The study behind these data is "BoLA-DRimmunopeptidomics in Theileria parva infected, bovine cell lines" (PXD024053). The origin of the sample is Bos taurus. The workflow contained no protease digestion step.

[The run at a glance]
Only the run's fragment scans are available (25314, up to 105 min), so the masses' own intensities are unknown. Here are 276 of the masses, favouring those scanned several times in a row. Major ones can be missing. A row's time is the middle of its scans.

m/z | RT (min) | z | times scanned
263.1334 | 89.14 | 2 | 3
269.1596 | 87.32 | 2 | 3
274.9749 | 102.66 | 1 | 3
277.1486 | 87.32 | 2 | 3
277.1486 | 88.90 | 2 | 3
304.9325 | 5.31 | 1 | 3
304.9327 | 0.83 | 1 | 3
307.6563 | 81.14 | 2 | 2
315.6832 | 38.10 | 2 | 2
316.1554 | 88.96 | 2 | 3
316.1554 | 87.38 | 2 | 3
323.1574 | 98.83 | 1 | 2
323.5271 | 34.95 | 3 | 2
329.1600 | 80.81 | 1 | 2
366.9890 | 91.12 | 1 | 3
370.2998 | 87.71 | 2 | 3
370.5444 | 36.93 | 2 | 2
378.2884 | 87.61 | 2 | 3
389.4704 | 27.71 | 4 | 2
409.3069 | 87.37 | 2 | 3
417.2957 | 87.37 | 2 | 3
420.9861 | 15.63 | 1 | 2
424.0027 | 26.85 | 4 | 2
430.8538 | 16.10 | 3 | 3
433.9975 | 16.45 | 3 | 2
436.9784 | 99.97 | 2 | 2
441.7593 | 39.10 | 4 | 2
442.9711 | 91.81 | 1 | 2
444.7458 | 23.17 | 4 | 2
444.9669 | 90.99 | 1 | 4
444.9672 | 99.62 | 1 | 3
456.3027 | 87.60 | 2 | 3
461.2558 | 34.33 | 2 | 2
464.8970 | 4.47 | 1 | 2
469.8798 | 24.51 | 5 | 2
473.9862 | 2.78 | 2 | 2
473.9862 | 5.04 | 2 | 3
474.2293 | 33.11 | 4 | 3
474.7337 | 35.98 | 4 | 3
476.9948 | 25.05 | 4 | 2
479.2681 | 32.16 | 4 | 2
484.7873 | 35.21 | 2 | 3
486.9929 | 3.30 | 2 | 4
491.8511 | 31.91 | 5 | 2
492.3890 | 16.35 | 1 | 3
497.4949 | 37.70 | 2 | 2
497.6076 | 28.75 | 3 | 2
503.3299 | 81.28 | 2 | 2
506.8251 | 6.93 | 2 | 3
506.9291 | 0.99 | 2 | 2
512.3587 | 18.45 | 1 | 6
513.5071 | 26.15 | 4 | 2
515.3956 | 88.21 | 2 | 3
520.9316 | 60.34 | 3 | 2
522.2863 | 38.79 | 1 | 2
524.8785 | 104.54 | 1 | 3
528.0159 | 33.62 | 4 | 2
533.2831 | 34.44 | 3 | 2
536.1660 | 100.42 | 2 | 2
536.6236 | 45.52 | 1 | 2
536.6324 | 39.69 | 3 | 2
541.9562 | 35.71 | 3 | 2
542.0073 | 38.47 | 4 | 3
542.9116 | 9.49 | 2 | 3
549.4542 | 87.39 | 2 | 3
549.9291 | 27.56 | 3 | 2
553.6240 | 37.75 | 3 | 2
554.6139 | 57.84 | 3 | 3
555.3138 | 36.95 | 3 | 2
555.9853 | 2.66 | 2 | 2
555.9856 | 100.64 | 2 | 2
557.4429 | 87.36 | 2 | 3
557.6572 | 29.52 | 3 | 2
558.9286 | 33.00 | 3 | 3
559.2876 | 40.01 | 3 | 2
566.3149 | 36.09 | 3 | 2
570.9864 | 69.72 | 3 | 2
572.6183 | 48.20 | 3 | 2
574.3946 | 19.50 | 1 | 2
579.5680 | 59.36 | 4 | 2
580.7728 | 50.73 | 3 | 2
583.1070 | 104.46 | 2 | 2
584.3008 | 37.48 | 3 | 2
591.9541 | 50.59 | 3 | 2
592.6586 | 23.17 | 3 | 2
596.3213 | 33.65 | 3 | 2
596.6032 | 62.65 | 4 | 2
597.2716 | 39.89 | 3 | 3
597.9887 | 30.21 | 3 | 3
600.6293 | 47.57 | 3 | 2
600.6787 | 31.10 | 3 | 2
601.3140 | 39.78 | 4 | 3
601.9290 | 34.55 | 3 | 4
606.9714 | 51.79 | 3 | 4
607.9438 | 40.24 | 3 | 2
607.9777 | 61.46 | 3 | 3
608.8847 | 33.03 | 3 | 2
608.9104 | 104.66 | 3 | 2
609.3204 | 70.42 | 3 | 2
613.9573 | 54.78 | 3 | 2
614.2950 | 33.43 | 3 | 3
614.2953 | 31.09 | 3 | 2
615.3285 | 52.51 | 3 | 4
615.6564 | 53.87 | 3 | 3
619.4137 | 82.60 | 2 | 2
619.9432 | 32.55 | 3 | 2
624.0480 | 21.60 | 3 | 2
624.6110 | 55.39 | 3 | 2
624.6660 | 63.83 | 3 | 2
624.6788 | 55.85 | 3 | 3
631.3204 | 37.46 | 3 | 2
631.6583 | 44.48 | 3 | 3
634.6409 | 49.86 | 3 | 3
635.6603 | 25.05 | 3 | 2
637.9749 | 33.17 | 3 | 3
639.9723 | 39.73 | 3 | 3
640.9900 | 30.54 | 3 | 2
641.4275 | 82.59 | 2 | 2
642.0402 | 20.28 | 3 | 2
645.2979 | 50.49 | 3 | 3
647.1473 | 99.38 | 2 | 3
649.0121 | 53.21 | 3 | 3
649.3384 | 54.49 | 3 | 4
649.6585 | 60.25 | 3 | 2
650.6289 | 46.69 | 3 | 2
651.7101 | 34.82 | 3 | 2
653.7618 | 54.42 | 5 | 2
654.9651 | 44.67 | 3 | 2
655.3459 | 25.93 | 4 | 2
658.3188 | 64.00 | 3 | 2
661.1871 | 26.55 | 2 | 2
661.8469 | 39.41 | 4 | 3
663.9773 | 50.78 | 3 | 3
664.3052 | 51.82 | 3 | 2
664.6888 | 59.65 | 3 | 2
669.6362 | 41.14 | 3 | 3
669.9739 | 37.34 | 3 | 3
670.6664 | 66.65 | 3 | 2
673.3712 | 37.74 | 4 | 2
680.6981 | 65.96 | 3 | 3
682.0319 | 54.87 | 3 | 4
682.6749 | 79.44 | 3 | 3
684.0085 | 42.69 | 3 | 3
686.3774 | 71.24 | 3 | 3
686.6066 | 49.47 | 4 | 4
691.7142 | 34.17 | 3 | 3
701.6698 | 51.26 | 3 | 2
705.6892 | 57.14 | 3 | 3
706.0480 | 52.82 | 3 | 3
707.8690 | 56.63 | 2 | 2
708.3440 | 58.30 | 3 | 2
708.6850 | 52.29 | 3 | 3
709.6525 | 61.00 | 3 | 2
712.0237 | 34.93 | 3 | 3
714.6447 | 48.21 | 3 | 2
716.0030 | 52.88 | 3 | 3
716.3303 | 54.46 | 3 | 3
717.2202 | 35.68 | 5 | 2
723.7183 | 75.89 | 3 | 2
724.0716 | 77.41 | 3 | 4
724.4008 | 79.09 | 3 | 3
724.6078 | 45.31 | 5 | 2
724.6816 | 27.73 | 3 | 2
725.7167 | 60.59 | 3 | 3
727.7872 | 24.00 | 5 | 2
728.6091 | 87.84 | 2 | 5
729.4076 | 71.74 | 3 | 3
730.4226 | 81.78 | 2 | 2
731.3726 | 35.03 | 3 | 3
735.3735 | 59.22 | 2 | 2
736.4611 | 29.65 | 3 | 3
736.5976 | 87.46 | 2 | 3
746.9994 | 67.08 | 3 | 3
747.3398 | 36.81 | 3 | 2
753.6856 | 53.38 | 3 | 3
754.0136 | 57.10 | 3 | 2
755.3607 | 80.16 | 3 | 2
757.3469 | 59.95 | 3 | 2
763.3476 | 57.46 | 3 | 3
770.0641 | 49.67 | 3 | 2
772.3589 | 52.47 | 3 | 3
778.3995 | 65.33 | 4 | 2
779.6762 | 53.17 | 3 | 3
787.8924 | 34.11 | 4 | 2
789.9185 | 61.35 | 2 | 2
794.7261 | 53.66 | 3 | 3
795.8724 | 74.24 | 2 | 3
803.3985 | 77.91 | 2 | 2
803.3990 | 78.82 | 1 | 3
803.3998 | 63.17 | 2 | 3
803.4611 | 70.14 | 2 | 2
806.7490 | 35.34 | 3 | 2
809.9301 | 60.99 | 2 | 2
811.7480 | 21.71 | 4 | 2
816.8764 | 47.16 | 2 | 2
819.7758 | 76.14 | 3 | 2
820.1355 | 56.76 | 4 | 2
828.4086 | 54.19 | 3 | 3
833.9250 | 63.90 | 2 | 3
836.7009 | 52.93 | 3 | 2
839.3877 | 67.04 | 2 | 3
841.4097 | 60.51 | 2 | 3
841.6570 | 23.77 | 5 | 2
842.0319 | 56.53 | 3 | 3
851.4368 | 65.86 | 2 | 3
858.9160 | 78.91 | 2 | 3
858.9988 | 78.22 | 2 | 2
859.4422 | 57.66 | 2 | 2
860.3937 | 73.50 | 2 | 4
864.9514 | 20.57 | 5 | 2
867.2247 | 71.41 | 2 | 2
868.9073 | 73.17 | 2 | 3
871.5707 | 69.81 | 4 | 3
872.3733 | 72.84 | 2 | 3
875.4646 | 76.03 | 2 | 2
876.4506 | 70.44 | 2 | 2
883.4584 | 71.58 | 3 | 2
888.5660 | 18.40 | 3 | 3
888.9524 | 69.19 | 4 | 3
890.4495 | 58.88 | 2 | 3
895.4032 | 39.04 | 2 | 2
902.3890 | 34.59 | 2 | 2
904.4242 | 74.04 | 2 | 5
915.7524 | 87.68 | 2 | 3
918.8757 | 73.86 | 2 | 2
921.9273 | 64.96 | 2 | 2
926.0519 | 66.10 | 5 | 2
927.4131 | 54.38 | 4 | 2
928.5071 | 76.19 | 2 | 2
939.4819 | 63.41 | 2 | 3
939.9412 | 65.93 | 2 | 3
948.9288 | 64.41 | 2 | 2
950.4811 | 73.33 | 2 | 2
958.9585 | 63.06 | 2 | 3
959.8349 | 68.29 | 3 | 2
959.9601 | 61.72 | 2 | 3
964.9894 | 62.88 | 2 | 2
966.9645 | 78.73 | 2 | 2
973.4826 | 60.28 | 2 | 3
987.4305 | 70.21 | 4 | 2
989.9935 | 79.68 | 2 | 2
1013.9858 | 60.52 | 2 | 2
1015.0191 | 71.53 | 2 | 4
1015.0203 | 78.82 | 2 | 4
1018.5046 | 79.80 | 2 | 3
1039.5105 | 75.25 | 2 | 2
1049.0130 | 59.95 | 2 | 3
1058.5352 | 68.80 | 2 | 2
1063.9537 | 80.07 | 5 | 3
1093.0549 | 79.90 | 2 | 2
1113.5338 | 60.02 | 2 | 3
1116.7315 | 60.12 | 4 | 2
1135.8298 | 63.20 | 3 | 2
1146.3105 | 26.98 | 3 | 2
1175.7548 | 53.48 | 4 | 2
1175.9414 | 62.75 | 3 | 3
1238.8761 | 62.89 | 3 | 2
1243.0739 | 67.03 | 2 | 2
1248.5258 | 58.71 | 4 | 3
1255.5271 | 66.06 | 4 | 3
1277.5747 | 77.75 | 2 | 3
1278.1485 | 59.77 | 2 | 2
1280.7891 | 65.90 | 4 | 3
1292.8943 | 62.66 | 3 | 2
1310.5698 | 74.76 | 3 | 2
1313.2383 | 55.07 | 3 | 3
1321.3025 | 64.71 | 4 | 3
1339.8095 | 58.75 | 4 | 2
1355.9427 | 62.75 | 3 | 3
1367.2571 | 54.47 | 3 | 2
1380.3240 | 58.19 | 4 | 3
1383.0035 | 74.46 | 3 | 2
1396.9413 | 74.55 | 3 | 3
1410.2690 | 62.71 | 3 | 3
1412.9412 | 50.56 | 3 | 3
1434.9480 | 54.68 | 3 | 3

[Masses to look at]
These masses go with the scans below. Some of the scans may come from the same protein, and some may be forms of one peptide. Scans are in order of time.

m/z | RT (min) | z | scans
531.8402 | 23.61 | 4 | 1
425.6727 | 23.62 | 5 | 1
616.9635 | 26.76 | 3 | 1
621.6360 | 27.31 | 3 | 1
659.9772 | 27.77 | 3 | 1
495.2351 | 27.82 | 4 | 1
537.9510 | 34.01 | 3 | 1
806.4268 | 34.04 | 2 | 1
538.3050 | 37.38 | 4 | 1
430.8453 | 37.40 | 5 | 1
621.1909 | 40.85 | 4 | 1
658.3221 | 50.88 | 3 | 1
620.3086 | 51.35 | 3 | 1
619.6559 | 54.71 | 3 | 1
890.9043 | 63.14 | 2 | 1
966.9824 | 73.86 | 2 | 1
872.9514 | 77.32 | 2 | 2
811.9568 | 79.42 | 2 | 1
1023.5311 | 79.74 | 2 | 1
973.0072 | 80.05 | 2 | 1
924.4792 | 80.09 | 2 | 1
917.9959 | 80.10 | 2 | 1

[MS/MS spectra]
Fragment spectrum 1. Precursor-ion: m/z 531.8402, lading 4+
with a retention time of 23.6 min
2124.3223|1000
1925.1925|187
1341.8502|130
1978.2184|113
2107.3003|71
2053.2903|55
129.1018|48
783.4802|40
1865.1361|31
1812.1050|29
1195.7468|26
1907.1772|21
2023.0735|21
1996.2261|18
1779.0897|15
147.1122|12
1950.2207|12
Proposed sequence: AKIKARDLRGKKKEELLK (confidence 90%)
Assignments:
129.1018	y1-H2O
147.1122	y1
783.4802	b7
1341.8502	y11
1812.1050	y15
1865.1361	b16
1907.1772	y16-H2O
1925.1925	y16
1950.2207	a17
1978.2184	b17
2053.2903	y17
2124.3223	precursor

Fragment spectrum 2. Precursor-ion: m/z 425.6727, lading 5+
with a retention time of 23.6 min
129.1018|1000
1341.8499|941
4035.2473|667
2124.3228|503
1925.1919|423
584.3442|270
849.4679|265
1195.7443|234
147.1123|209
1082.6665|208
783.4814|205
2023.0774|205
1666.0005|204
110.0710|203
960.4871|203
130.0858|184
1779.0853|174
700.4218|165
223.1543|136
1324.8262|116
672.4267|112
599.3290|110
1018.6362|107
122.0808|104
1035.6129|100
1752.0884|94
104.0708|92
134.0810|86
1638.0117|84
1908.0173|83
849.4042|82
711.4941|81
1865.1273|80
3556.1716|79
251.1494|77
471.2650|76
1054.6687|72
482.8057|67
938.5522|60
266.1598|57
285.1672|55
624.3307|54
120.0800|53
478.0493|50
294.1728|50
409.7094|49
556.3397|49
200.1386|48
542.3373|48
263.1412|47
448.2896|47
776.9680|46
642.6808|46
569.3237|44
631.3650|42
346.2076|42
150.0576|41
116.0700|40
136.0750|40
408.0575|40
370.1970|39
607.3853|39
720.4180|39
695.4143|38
The same neutral mass as scan 1, at another charge and at about the same time. The peaks in common include that scan's b7, b16, y1, y11 and y16.
Proposed sequence: AKIKARDLRGKKKEELLK (confidence 90%)
Assignments:
129.1018	y1-H2O
130.0858	y1-NH3
147.1123	y1
200.1386	b2
471.2650	int. KARD
631.3650	y5
783.4814	b7
1018.6362	y17-NH3^2
1054.6687	y9-H2O
1324.8262	y11-NH3
1341.8499	y11
1666.0005	y14-H2O
1865.1273	b16
1925.1919	y16
2124.3228	precursor

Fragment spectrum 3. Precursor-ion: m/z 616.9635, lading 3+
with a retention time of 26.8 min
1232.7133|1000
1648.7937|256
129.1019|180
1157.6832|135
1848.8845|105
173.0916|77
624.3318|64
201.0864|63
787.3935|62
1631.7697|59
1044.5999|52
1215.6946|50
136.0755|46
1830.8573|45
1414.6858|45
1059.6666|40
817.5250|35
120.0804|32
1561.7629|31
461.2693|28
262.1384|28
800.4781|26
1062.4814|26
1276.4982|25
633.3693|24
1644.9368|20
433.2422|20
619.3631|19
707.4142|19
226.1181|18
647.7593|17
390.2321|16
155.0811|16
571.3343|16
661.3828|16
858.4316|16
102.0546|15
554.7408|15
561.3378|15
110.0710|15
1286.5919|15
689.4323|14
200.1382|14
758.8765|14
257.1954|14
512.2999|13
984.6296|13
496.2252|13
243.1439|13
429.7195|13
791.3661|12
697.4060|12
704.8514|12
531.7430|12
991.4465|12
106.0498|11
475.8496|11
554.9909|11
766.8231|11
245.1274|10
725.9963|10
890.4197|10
Proposed sequence: AESFKEQGNAYYAKKD (confidence 99%)
Assignments:
102.0546	imm E
120.0804	imm F
136.0755	imm Y
173.0916	a2
201.0864	b2
262.1384	y2
390.2321	y3
429.7195	y7^2
461.2693	y4
496.2252	b9^2
531.7430	b10^2
624.3318	y5
787.3935	y6
858.4316	y7
991.4465	b9
1062.4814	b10
1286.5919	y11
1414.6858	y12
1561.7629	y13
1631.7697	y14-NH3
1648.7937	y14

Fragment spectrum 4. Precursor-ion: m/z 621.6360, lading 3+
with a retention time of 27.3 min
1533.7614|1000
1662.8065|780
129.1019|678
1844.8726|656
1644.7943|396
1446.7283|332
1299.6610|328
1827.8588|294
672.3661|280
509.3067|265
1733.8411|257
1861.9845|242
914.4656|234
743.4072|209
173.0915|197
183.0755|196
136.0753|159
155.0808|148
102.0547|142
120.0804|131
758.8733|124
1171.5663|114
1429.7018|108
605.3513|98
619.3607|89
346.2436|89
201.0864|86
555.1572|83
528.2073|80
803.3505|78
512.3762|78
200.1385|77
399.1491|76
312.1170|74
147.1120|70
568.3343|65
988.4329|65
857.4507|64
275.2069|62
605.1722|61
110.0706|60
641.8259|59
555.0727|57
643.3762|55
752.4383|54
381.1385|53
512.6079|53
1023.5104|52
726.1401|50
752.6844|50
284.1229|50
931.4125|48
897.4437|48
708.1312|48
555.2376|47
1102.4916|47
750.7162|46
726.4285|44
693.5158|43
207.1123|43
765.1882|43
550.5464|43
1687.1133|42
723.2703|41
Proposed sequence: EAESFKEQGNAYYAKK (confidence 99%)
Assignments:
102.0547	a1
120.0804	imm F
129.1019	y1-H2O
136.0753	imm Y
147.1120	y1
173.0915	a2
183.0755	b2-H2O
200.1385	int. AK
201.0864	b2
275.2069	y2
312.1170	b3-H2O
346.2436	y3
399.1491	b4-H2O
509.3067	y4
641.8259	y11-NH3^2
672.3661	y5
743.4072	y6
758.8733	y13-NH3^2
803.3505	b7-H2O
857.4507	y7
897.4437	y8-NH3
914.4656	y8
931.4125	b8-H2O
988.4329	b9-H2O
1171.5663	y10
1299.6610	y11
1429.7018	y12-NH3
1446.7283	y12
1533.7614	y13
1644.7943	y14-H2O
1662.8065	y14
1733.8411	y15

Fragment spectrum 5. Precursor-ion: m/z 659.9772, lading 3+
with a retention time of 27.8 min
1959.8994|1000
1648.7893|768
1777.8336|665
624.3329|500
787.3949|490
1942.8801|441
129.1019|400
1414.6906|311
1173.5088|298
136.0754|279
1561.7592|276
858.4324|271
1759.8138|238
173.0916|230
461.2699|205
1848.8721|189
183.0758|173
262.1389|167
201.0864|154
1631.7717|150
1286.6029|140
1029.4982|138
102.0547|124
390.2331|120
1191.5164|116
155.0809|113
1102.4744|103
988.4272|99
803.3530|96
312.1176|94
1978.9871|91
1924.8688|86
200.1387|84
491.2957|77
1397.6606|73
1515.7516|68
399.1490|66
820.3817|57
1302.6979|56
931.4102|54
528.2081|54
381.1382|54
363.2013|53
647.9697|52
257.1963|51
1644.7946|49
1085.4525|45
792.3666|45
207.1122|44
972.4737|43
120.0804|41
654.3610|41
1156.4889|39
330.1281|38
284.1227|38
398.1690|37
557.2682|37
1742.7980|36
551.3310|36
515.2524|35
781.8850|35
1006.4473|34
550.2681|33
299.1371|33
Compared with scan 4, the neutral mass is about 115.02 Da heavier. Shared peaks include that scan's b2. Shifted by that mass: scan 4's y1 to 262.1389 (y2 here), y2 to 390.2331 (y3 here), y3 to 461.2699 (y4 here), y4 to 624.3329 (y5 here), y5 to 787.3949 (y6 here).
Proposed sequence: EAESFKEQGNAYYAKKD (confidence 99%)
Assignments:
102.0547	a1
120.0804	imm F
136.0754	imm Y
173.0916	a2
183.0758	b2-H2O
200.1387	int. AK
201.0864	b2
257.1963	int. KK
262.1389	y2
312.1176	b3-H2O
330.1281	b3
363.2013	int. SFK
390.2331	y3
398.1690	int. AYY
399.1490	b4-H2O
461.2699	y4
491.2957	int. YAKK
515.2524	y9^2
550.2681	y14^3
624.3329	y5
787.3949	y6
803.3530	b7-H2O
858.4324	y7
931.4102	b8-H2O
972.4737	y8
988.4272	b9-H2O
1006.4473	b9
1029.4982	y9
1102.4744	b10-H2O
1173.5088	b11-H2O
1191.5164	b11
1286.6029	y11
1397.6606	y12-NH3
1414.6906	y12
1561.7592	y13
1631.7717	y14-NH3
1648.7893	y14
1759.8138	y15-H2O
1777.8336	y15
1848.8721	y16

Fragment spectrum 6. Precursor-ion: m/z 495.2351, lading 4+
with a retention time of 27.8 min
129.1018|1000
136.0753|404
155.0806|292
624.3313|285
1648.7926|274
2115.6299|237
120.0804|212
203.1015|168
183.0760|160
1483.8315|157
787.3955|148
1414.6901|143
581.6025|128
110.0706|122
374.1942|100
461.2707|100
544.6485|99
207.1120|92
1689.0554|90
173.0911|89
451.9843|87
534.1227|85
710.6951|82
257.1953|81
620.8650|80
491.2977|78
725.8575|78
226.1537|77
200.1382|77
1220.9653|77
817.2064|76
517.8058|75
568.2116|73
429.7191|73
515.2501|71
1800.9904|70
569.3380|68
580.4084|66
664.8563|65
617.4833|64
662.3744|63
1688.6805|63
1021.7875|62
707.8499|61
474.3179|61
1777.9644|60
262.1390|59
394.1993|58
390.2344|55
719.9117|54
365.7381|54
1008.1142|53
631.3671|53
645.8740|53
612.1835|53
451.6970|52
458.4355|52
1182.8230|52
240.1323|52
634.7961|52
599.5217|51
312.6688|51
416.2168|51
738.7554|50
The same neutral mass as scan 5, at another charge and at about the same time. Recurring here: scan 5's y2, y3, y4, y5, y6, y9^2, y12 and y14.
Proposed sequence: EAESFKEQGNAYYAKKD (confidence 99%)
Assignments:
120.0804	imm F
136.0753	imm Y
173.0911	a2
183.0760	b2-H2O
262.1390	y2
312.6688	y5^2
390.2344	y3
394.1993	y6^2
429.7191	y7^2
461.2707	y4
491.2977	int. YAKK
515.2501	y9^2
624.3313	y5
634.7961	y11-H2O^2
707.8499	y12^2
787.3955	y6
1414.6901	y12
1648.7926	y14

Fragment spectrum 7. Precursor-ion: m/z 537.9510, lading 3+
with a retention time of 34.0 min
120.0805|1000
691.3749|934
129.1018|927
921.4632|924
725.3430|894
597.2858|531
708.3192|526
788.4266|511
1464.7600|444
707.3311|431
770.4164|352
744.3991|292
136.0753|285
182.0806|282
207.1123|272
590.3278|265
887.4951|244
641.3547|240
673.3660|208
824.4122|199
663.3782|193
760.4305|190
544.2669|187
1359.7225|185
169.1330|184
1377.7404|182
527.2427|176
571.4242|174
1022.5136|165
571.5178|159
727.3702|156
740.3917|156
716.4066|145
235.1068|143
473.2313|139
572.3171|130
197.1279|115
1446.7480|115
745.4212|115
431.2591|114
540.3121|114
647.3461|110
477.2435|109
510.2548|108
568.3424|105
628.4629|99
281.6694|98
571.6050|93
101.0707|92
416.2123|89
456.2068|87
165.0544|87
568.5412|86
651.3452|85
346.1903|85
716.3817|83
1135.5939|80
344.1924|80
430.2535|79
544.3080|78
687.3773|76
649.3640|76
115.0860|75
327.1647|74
Proposed sequence: FSNKITPVQSKEAY (confidence 99%)
Assignments:
101.0707	imm Q
120.0805	imm F
136.0753	imm Y
169.1330	int. PV-CO
182.0806	y1
197.1279	int. PV
207.1123	a2
235.1068	b2
344.1924	int. QSK
346.1903	b6^2
416.2123	int. SKEA
473.2313	int. QSKE
477.2435	b4
510.2548	y4
540.3121	int. PVQSK
572.3171	b5-H2O
590.3278	b5
597.2858	y5
663.3782	a6
673.3660	b6-H2O
691.3749	b6
707.3311	y6-H2O
708.3192	y6-NH3
725.3430	y6
760.4305	a7
770.4164	b7-H2O
788.4266	b7
824.4122	y7
887.4951	b8
921.4632	y8
1022.5136	y9
1135.5939	y10
1359.7225	b12
1377.7404	y12
1446.7480	y13-H2O
1464.7600	y13

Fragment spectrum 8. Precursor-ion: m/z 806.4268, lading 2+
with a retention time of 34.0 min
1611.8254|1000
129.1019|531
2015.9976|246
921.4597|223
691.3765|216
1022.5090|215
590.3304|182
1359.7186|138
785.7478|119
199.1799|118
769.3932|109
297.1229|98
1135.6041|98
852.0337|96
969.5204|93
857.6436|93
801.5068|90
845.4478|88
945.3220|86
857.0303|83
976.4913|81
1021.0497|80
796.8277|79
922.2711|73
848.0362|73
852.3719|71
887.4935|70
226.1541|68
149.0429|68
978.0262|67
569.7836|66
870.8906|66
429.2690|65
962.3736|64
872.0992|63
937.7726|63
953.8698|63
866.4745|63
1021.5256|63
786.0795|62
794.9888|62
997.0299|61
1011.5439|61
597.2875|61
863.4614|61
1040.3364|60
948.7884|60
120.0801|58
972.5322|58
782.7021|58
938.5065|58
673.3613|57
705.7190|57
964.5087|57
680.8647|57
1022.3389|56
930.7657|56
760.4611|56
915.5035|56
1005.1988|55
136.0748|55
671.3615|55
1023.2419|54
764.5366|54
Same neutral mass as scan 7, in a different charge state and at about the same time. The peaks in common include that scan's b5, b6, b8, b12, y5, y8, y9 and y10.
Proposed sequence: FSNKITPVQSKEAY (confidence 90%)
Assignments:
120.0801	imm F
136.0748	imm Y
590.3304	b5
597.2875	y5
671.3615	b12-H2O^2
673.3613	b6-H2O
680.8647	y12-NH3^2
691.3765	b6
887.4935	b8
921.4597	y8
1022.5090	y9
1135.6041	y10
1359.7186	b12
1611.8254	precursor

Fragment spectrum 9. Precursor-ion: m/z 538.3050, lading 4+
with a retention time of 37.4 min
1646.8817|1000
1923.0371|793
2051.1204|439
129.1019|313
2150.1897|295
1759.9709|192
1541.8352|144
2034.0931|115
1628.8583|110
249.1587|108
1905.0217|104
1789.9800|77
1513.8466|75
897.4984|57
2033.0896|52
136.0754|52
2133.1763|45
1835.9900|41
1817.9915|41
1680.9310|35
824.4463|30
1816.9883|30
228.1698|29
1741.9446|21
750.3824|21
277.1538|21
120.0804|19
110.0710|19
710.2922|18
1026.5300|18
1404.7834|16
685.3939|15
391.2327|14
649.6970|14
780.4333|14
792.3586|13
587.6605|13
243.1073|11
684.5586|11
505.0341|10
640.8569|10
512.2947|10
Proposed sequence: VKYIPNRGPLDKWRALHS (confidence 90%)
Assignments:
110.0710	imm H
136.0754	imm Y
228.1698	b2
243.1073	y2
249.1587	int. YI-CO
277.1538	int. YI
391.2327	b3
897.4984	y7
1628.8583	y14-H2O
1646.8817	y14
1741.9446	y15-H2O
1759.9709	y15
1905.0217	y16-H2O
1923.0371	y16
2034.0931	y17-NH3
2051.1204	y17
2150.1897	precursor

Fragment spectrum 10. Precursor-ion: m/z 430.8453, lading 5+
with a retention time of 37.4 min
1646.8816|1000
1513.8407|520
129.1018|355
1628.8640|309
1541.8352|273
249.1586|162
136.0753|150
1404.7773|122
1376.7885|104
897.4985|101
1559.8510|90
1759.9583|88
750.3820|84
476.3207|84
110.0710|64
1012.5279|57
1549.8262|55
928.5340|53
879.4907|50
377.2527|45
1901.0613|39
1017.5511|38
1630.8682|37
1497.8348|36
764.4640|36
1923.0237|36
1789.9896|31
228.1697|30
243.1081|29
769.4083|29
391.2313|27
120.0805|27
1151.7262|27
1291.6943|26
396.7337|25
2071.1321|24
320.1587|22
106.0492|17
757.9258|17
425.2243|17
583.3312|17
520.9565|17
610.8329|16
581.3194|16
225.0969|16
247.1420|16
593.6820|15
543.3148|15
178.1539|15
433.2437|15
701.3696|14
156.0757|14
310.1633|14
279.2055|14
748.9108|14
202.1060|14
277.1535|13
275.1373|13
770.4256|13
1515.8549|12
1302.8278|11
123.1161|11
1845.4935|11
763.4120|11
The same neutral mass as scan 9, in a different charge state and at about the same time. Shared peaks include scan 9's b2, b3, y2, y7, y14, y15 and y16.
Proposed sequence: VKYIPNRGPLDKWRALHS (confidence 99%)
Assignments:
106.0492	y1
110.0710	imm H
136.0753	imm Y
225.0969	y2-H2O
228.1697	b2
243.1081	y2
249.1586	int. YI-CO
277.1535	int. YI
391.2313	b3
425.2243	int. PNRG
583.3312	y5
769.4083	y6
879.4907	y7-H2O
897.4985	y7
928.5340	b8
1012.5279	y8
1017.5511	y17-NH3^2
1549.8262	y13
1628.8640	y14-H2O
1646.8816	y14
1759.9583	y15
1923.0237	y16

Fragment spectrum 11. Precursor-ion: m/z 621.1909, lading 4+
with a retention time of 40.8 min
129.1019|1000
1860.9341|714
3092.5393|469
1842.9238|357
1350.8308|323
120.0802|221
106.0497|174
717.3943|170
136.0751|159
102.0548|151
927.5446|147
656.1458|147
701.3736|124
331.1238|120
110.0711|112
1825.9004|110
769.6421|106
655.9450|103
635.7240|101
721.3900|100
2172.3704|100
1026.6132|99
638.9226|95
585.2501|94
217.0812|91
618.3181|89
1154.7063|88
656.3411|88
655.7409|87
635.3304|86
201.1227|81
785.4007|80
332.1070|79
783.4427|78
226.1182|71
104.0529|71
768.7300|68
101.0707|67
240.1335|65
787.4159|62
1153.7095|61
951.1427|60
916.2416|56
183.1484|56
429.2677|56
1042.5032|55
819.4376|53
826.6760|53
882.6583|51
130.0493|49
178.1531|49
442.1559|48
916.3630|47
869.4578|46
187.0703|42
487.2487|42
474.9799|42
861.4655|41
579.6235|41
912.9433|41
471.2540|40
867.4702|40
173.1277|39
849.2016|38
Proposed sequence: unknown

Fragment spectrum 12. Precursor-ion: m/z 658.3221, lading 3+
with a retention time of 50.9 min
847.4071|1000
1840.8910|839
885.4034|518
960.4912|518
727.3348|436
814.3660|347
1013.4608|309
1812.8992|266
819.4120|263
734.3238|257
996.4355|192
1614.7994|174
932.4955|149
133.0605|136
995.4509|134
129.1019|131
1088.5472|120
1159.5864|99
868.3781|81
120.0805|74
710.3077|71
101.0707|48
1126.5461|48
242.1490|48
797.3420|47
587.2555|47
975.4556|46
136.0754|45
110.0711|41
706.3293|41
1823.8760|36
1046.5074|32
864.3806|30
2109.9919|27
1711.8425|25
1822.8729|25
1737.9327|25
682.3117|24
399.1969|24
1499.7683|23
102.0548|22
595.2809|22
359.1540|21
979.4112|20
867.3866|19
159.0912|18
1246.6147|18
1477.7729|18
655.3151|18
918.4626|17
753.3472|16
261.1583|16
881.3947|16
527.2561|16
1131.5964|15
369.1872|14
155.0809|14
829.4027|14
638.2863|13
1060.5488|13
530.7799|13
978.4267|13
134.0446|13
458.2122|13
Proposed sequence: WRDEFLIQASPRDPEN (confidence 98%)
Assignments:
101.0707	imm Q
102.0548	imm E
120.0805	imm F
133.0605	y1
159.0912	imm W
242.1490	int. IQ
261.1583	int. FL
359.1540	y3
369.1872	int. PRD
458.2122	b3
587.2555	b4
595.2809	int. PRDPE
706.3293	a5
710.3077	y6-NH3
727.3348	y6
734.3238	b5
797.3420	y7-NH3
814.3660	y7
819.4120	a6
829.4027	b6-H2O
847.4071	b6
867.3866	y8-H2O
868.3781	y8-NH3
885.4034	y8
932.4955	a7
960.4912	b7
995.4509	y9-H2O
996.4355	y9-NH3
1013.4608	y9
1060.5488	a8
1088.5472	b8
1126.5461	y10
1131.5964	a9
1159.5864	b9
1246.6147	b10
1499.7683	b12
1614.7994	b13
1711.8425	b14
1812.8992	a15
1822.8729	b15-H2O
1823.8760	b15-NH3
1840.8910	b15

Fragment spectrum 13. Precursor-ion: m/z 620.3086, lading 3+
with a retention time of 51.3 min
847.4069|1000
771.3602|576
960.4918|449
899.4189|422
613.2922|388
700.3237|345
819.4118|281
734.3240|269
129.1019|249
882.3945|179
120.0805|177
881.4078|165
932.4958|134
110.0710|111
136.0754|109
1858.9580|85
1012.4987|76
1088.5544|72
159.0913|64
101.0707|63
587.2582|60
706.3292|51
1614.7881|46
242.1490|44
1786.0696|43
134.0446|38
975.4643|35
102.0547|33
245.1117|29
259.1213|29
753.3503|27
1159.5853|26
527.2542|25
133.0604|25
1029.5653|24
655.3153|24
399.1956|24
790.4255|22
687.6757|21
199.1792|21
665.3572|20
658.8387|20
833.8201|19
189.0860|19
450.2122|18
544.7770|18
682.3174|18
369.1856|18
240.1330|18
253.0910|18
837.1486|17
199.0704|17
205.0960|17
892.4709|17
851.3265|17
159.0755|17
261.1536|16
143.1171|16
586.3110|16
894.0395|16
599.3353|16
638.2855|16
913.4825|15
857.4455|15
Against scan 12, this peptide measures about 114.04 Da lighter. Recurring here: that scan's b4, b5, b6, b7, b8, b9 and b13. Shifted by that mass: scan 12's y3 to 245.1117 (y2 here), y6 to 613.2922 (y5 here), y7 to 700.3237 (y6 here), y8 to 771.3602 (y7 here), y9 to 899.4189 (y8 here).
Proposed sequence: WRDEFLIQASPRDPE (confidence 99%)
Assignments:
101.0707	imm Q
102.0547	imm E
120.0805	imm F
159.0755	int. AS
159.0913	imm W
242.1490	int. IQ
245.1117	y2
369.1856	int. PRD
450.2122	y8^2
544.7770	b8^2
587.2582	b4
613.2922	y5
682.3174	y6-H2O
700.3237	y6
706.3292	a5
734.3240	b5
753.3503	y7-H2O
771.3602	y7
819.4118	a6
847.4069	b6
881.4078	y8-H2O
882.3945	y8-NH3
899.4189	y8
932.4958	a7
960.4918	b7
1012.4987	y9
1088.5544	b8
1159.5853	b9
1614.7881	b13

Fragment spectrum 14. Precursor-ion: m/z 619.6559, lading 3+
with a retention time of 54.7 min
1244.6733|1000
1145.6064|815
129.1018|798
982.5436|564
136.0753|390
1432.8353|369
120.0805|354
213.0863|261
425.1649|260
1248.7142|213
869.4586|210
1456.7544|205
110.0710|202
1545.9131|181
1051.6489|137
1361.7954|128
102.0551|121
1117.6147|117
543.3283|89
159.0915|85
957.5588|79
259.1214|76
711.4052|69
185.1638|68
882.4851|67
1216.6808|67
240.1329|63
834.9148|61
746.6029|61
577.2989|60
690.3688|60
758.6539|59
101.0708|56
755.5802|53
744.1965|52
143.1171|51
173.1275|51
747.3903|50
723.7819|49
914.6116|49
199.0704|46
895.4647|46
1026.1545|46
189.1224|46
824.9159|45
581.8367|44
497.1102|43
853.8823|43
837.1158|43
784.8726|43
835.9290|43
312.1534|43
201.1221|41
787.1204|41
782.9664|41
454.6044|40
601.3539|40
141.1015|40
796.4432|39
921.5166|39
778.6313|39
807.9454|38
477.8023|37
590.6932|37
Proposed sequence: IEGRHIYIYVPDPDVA (confidence 90%)
Assignments:
102.0551	imm E
110.0710	imm H
136.0753	imm Y
189.1224	y2
213.0863	int. PD
312.1534	int. VPD
425.1649	int. PDPD
834.9148	b14^2
869.4586	b7
982.5436	b8
1117.6147	a9
1145.6064	b9
1216.6808	a10
1244.6733	b10
1456.7544	b12

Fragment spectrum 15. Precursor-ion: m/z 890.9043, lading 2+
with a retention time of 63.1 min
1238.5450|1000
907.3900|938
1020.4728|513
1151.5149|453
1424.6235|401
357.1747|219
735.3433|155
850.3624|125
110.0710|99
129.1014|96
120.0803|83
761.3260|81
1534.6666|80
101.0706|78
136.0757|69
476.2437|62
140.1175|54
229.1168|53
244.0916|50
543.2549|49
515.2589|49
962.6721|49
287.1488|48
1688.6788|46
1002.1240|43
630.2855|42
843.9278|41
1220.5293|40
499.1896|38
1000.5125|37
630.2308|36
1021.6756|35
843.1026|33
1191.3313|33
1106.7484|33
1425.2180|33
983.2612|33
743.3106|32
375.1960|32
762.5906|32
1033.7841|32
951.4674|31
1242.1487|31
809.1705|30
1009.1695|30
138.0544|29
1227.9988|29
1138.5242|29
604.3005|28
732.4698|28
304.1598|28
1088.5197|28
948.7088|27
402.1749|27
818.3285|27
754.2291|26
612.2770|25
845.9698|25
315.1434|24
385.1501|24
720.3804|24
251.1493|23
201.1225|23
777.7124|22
Proposed sequence: IDQWSMLGDMQTARE (confidence 99%)
Assignments:
101.0706	imm Q
201.1225	a2
229.1168	b2
244.0916	int. DQ
287.1488	int. QW-CO
304.1598	y2
315.1434	int. QW
357.1747	b3
375.1960	y3
402.1749	int. QWS
476.2437	y4
515.2589	a4
543.2549	b4
604.3005	y5
612.2770	b5-H2O
630.2855	b5
735.3433	y6
743.3106	b6-H2O
761.3260	b6
850.3624	y7
907.3900	y8
1020.4728	y9
1151.5149	y10
1220.5293	y11-H2O
1238.5450	y11
1424.6235	y12
1534.6666	y13-H2O

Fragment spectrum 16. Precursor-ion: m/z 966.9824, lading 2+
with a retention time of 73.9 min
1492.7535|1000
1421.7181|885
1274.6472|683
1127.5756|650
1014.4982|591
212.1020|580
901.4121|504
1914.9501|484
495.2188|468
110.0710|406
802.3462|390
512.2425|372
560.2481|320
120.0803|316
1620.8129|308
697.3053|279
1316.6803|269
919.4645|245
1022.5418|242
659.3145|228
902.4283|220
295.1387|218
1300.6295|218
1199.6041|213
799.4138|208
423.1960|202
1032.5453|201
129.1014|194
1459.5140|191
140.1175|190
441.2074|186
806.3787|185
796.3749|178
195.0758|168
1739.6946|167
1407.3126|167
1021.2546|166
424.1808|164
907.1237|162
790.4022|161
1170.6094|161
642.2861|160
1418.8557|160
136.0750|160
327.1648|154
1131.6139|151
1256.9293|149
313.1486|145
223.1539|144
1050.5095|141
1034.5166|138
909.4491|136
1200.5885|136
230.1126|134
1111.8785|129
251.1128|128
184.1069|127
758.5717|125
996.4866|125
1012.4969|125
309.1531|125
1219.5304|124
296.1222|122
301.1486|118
Proposed sequence: NPTQAFFLLVNQHSMVS (confidence 99%)
Assignments:
110.0710	imm H
120.0803	imm F
184.1069	a2
195.0758	b2-NH3
212.1020	b2
230.1126	int. TQ
295.1387	b3-H2O
296.1222	b3-NH3
301.1486	int. TQA
309.1531	int. PTQ-H2O
313.1486	b3
327.1648	int. PTQ
424.1808	b4-NH3
441.2074	b4
495.2188	b5-NH3
512.2425	b5
560.2481	y5
642.2861	b6-NH3
659.3145	b6
790.4022	b14-H2O^2
802.3462	y7
806.3787	b7
901.4121	y8
902.4283	b8-NH3
919.4645	b8
996.4866	y9-H2O
1014.4982	y9
1032.5453	b9
1127.5756	y10
1131.6139	b10
1274.6472	y11
1421.7181	y12
1492.7535	y13
1620.8129	y14

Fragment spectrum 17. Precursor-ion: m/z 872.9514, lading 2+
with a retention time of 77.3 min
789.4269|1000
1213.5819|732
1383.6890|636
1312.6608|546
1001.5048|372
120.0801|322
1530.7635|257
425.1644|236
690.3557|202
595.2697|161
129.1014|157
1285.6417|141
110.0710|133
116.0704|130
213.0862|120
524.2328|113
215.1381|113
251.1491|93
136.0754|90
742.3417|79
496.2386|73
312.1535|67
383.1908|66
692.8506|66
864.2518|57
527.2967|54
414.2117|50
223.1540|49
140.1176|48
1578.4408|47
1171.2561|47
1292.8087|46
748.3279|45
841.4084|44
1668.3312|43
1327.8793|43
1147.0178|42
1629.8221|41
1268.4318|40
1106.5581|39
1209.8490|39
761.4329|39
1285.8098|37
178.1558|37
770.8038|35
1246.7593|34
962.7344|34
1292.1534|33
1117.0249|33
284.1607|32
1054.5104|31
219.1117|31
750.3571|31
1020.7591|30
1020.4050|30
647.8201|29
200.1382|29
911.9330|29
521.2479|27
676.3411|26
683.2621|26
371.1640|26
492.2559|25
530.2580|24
Proposed sequence: HIYIYVPDPDVAFVP (confidence 99%)
Assignments:
110.0710	imm H
116.0704	y1
120.0801	imm F
136.0754	imm Y
213.0862	int. PD
215.1381	y2
219.1117	int. AF
223.1540	a2
251.1491	b2
312.1535	int. VPD
383.1908	int. PDVA
414.2117	b3
425.1644	int. PDPD
492.2559	b8-H2O^2
524.2328	int. PDPDV
527.2967	b4
530.2580	int. PDVAF
595.2697	int. PDPDVA
647.8201	b11-H2O^2
690.3557	b5
761.4329	a6
789.4269	b6
841.4084	y8-H2O
1001.5048	b8
1213.5819	b10
1312.6608	b11
1383.6890	b12
1530.7635	b13
1629.8221	b14

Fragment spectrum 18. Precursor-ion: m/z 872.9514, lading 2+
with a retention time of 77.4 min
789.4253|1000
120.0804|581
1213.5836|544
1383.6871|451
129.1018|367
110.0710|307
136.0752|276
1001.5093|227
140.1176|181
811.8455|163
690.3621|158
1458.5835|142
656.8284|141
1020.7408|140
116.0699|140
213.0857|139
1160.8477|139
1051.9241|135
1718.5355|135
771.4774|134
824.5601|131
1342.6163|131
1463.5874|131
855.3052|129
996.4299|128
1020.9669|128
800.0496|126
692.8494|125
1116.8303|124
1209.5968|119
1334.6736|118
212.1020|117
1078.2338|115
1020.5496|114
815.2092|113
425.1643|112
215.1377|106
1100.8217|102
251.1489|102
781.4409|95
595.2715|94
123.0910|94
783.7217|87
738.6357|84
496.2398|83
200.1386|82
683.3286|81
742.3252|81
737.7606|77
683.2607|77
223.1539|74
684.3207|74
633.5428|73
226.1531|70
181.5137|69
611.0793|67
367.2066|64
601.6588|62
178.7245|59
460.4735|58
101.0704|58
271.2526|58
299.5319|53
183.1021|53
Same precursor as scan 17 and at about the same time. Shared peaks include that scan's b2, b5, b6, b8, b10, b12, y1 and y2.
Proposed sequence: HIYIYVPDPDVAFVP (confidence 99%)
Assignments:
110.0710	imm H
116.0699	y1
120.0804	imm F
136.0752	imm Y
213.0857	int. PD
215.1377	y2
223.1539	a2
251.1489	b2
425.1643	int. PDPD
595.2715	int. PDPDVA
656.8284	b11^2
690.3621	b5
789.4253	b6
1001.5093	b8
1213.5836	b10
1383.6871	b12

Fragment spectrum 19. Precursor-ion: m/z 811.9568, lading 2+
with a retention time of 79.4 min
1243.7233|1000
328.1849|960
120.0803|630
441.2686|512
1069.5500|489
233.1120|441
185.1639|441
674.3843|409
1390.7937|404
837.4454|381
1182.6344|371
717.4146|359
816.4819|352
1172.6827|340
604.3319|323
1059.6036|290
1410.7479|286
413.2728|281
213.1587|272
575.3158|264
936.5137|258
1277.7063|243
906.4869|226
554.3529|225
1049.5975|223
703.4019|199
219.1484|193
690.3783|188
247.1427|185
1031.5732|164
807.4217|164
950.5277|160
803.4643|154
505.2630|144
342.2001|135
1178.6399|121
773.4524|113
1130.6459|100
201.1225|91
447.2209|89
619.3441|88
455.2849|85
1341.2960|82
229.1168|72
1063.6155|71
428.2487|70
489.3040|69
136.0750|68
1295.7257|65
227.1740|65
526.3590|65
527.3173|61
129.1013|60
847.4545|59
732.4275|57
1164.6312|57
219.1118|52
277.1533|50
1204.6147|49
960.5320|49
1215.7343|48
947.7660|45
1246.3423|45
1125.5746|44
Proposed sequence: IVDILYVKDLAFVD (confidence 99%)
Assignments:
120.0803	imm F
136.0750	imm Y
185.1639	a2
201.1225	int. DI-CO
213.1587	b2
219.1118	int. AF
219.1484	int. FV-CO
227.1740	int. IL
229.1168	int. DI
233.1120	y2
247.1427	int. FV
277.1533	int. LY
328.1849	b3
342.2001	int. DIL
413.2728	a4
428.2487	int. KDLA
441.2686	b4
447.2209	int. DLAF
489.3040	int. ILYV
505.2630	int. DILY
526.3590	a5
554.3529	b5
717.4146	b6
807.4217	y7
816.4819	b7
906.4869	y8
1059.6036	b9
1069.5500	y9
1164.6312	y10-H2O
1172.6827	b10
1182.6344	y10
1215.7343	a11
1243.7233	b11
1277.7063	y11-H2O
1295.7257	y11
1390.7937	b12
1410.7479	y12

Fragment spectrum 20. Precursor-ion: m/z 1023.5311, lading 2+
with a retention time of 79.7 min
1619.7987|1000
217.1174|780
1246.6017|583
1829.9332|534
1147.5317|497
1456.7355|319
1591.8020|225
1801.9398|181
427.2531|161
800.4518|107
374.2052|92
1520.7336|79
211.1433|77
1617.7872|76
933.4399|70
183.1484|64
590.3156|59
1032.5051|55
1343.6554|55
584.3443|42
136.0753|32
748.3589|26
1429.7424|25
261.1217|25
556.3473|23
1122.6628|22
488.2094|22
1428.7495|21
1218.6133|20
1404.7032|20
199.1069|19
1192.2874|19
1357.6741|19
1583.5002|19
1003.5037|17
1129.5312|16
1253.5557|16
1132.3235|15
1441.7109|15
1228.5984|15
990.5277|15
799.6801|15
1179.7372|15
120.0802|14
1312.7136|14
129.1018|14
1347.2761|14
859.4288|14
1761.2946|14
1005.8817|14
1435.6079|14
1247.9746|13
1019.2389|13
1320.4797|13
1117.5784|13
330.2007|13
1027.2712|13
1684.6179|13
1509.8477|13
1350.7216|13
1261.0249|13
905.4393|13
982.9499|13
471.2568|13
Proposed sequence: TRDDFLGQVDVPLYPLPT (confidence 99%)
Assignments:
120.0802	imm F
136.0753	imm Y
183.1484	int. PL-CO
199.1069	y2-H2O
211.1433	int. PL
217.1174	y2
261.1217	int. YP
330.2007	y3
374.2052	int. PLY
427.2531	y4
471.2568	int. PLYP
488.2094	b4
584.3443	int. PLYPL
590.3156	y5
748.3589	b6
800.4518	y7
905.4393	a8
933.4399	b8
1032.5051	b9
1129.5312	b10-H2O
1147.5317	b10
1218.6133	a11
1228.5984	b11-H2O
1246.6017	b11
1343.6554	b12
1428.7495	a13
1429.7424	a13 M+1
1456.7355	b13
1591.8020	a14
1619.7987	b14
1801.9398	a16
1829.9332	b16

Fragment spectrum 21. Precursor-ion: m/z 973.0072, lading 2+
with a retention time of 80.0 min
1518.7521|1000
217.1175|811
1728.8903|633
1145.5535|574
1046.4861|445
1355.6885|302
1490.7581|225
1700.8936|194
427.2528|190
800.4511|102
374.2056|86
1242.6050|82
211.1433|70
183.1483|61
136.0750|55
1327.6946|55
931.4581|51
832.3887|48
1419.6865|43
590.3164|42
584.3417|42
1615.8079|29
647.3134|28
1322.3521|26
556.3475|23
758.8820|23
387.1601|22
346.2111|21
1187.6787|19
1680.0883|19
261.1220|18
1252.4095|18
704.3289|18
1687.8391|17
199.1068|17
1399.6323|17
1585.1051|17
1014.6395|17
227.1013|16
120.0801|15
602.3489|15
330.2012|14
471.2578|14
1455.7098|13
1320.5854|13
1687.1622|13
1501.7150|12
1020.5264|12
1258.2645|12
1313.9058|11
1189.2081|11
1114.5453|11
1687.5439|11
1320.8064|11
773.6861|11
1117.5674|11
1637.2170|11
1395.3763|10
Relative to scan 20, the neutral mass is about 101.05 Da lighter. The peaks in common include scan 20's y2, y3, y4, y5 and y7. Moved by the same mass: that scan's b4 to 387.1601 (b3 here), b6 to 647.3134 (b5 here), b8 to 832.3887 (b7 here), b9 to 931.4581 (b8 here), b10 to 1046.4861 (b9 here).
Proposed sequence: RDDFLGQVDVPLYPLPT (confidence 99%)
Assignments:
120.0801	imm F
136.0750	imm Y
183.1483	int. PL-CO
199.1068	y2-H2O
211.1433	int. PL
217.1175	y2
261.1220	int. YP
330.2012	y3
374.2056	int. PLY
387.1601	b3
427.2528	y4
471.2578	int. PLYP
584.3417	int. PLYPL
590.3164	y5
647.3134	b5
704.3289	b6
800.4511	y7
832.3887	b7
931.4581	b8
1046.4861	b9
1145.5535	b10
1242.6050	b11
1327.6946	a12
1355.6885	b12
1490.7581	a13
1501.7150	b13-NH3
1518.7521	b13
1615.8079	b14
1700.8936	a15
1728.8903	b15

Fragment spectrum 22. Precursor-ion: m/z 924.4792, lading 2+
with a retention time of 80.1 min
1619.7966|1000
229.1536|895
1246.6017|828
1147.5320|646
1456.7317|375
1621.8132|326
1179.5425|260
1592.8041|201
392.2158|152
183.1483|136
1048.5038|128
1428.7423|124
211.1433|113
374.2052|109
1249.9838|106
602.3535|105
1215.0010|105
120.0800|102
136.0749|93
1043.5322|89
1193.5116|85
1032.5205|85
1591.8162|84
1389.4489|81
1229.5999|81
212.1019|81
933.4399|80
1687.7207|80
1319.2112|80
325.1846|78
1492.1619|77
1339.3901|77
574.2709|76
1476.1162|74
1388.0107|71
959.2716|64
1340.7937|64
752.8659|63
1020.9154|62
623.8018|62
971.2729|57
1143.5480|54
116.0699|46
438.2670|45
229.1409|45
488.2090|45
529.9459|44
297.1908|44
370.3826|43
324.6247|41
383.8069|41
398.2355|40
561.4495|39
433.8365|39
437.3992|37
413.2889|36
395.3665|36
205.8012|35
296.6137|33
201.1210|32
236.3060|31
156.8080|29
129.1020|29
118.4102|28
Compared with scan 20, the neutral mass is about 198.10 Da lighter. Recurring here: that scan's b4, b8, b10, b11, b13 and b14. Moved by the same mass: that scan's y4 to 229.1536 (y2 here), y5 to 392.2158 (y3 here), y7 to 602.3535 (y5 here).
Proposed sequence: TRDDFLGQVDVPLYPL (confidence 90%)
Assignments:
120.0800	imm F
136.0749	imm Y
211.1433	y2-H2O
229.1536	y2
374.2052	y3-H2O
392.2158	y3
398.2355	int. LGQV
488.2090	b4
574.2709	b10^2
602.3535	y5
623.8018	b11^2
933.4399	b8
1147.5320	b10
1246.6017	b11
1428.7423	a13
1456.7317	b13
1619.7966	b14

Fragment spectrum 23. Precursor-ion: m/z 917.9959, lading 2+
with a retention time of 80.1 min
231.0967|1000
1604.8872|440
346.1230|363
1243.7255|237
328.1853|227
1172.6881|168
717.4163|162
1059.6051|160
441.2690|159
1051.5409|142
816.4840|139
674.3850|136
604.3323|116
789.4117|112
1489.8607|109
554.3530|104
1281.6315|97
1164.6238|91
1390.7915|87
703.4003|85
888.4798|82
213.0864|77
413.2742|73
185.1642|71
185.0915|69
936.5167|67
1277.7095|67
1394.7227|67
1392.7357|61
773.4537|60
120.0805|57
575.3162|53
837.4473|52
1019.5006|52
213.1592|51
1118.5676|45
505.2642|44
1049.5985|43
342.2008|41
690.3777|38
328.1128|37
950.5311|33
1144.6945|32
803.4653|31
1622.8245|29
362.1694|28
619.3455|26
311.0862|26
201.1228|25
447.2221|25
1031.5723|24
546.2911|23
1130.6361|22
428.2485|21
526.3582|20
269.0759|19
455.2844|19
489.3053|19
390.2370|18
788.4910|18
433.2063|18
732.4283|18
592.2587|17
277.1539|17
Relative to scan 19, the neutral mass is about 212.08 Da heavier. The peaks in common include scan 19's b4, b5, b6, b7, b9, b10, b11 and b12. Shifted by that mass: that scan's y7 to 1019.5006 (y9 here), y8 to 1118.5676 (y10 here), y9 to 1281.6315 (y11 here), y10 to 1394.7227 (y12 here), y12 to 1622.8245 (y14 here).
Proposed sequence: IVDILYVKDLAFVDPD (confidence 99%)
Assignments:
120.0805	imm F
185.1642	a2
213.0864	y2-H2O
213.1592	b2
231.0967	y2
277.1539	int. LY
328.1128	y3-H2O
328.1853	b3
342.2008	int. DIL
346.1230	y3
362.1694	int. FVD
390.2370	int. ILY
413.2742	a4
428.2485	int. KDLA
433.2063	int. AFVD
441.2690	b4
447.2221	int. DLAF
489.3053	int. ILYV
505.2642	int. DILY
526.3582	a5
554.3530	b5
592.2587	y5
717.4163	b6
788.4910	a7
816.4840	b7
1019.5006	y9
1059.6051	b9
1118.5676	y10
1144.6945	a10
1172.6881	b10
1243.7255	b11
1281.6315	y11
1390.7915	b12
1394.7227	y12
1489.8607	b13
1604.8872	b14
1622.8245	y14

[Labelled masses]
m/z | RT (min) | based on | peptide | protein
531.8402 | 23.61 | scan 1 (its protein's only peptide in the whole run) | AKIKARDLRGKKKEELLK | RPL35 (rests on one peptide)
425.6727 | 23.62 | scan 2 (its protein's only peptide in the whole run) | AKIKARDLRGKKKEELLK | RPL35 (rests on one peptide)
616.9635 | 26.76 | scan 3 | AESFKEQGNAYYAKKD | DNAJC7
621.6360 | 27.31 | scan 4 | EAESFKEQGNAYYAKK | DNAJC7
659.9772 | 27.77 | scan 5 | EAESFKEQGNAYYAKKD | DNAJC7
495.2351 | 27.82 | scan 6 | EAESFKEQGNAYYAKKD | DNAJC7
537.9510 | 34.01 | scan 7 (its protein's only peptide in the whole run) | FSNKITPVQSKEAY | AK4 (rests on one peptide)
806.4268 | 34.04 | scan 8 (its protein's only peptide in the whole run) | FSNKITPVQSKEAY | AK4 (rests on one peptide)
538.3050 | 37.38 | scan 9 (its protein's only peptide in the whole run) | VKYIPNRGPLDKWRALHS | RPL10 (rests on one peptide)
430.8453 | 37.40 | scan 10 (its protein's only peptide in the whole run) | VKYIPNRGPLDKWRALHS | RPL10 (rests on one peptide)
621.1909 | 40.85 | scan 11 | no label | -
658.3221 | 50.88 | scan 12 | WRDEFLIQASPRDPEN | RAB7A
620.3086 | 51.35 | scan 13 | WRDEFLIQASPRDPE | RAB7A
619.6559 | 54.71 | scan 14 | IEGRHIYIYVPDPDVA | PDGFRA
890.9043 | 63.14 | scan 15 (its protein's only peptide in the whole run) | IDQWSMLGDMQTARE | KLHL12 (rests on one peptide)
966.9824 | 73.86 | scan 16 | NPTQAFFLLVNQHSMVS | MAP1LC3A
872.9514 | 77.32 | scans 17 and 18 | HIYIYVPDPDVAFVP | PDGFRA
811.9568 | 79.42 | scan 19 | IVDILYVKDLAFVD | CNNM4
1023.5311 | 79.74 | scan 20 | TRDDFLGQVDVPLYPLPT | NEDD4
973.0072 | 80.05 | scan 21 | RDDFLGQVDVPLYPLPT | NEDD4
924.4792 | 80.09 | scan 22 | TRDDFLGQVDVPLYPL | NEDD4
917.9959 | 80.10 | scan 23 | IVDILYVKDLAFVDPD | CNNM4

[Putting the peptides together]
- Scans 3, 4, 5 and 6: 3 peptides of DnaJ homolog subfamily C member 7 (DNAJC7, F1N7H0). These scans cover residues 27-43 of its 497 residues.
- Scans 12 and 13: 2 peptides of Ras-related protein Rab-7a (RAB7A, Q3T0F5). These scans cover residues 102-117 of its 207 residues.
- Scans 14, 17 and 18: 2 peptides of Platelet-derived growth factor receptor alpha (PDGFRA, A0A3Q1ME99). These scans cover residues 112-130 of its 1098 residues.
- Scans 19 and 23: 2 peptides of Metal transporter (CNNM4, F1MK24). These scans cover residues 418-433 of its 774 residues.
- Scans 20, 21 and 22: 3 peptides of E3 ubiquitin-protein ligase NEDD4 (NEDD4, F1MJ10). These scans cover residues 518-535 of its 1321 residues.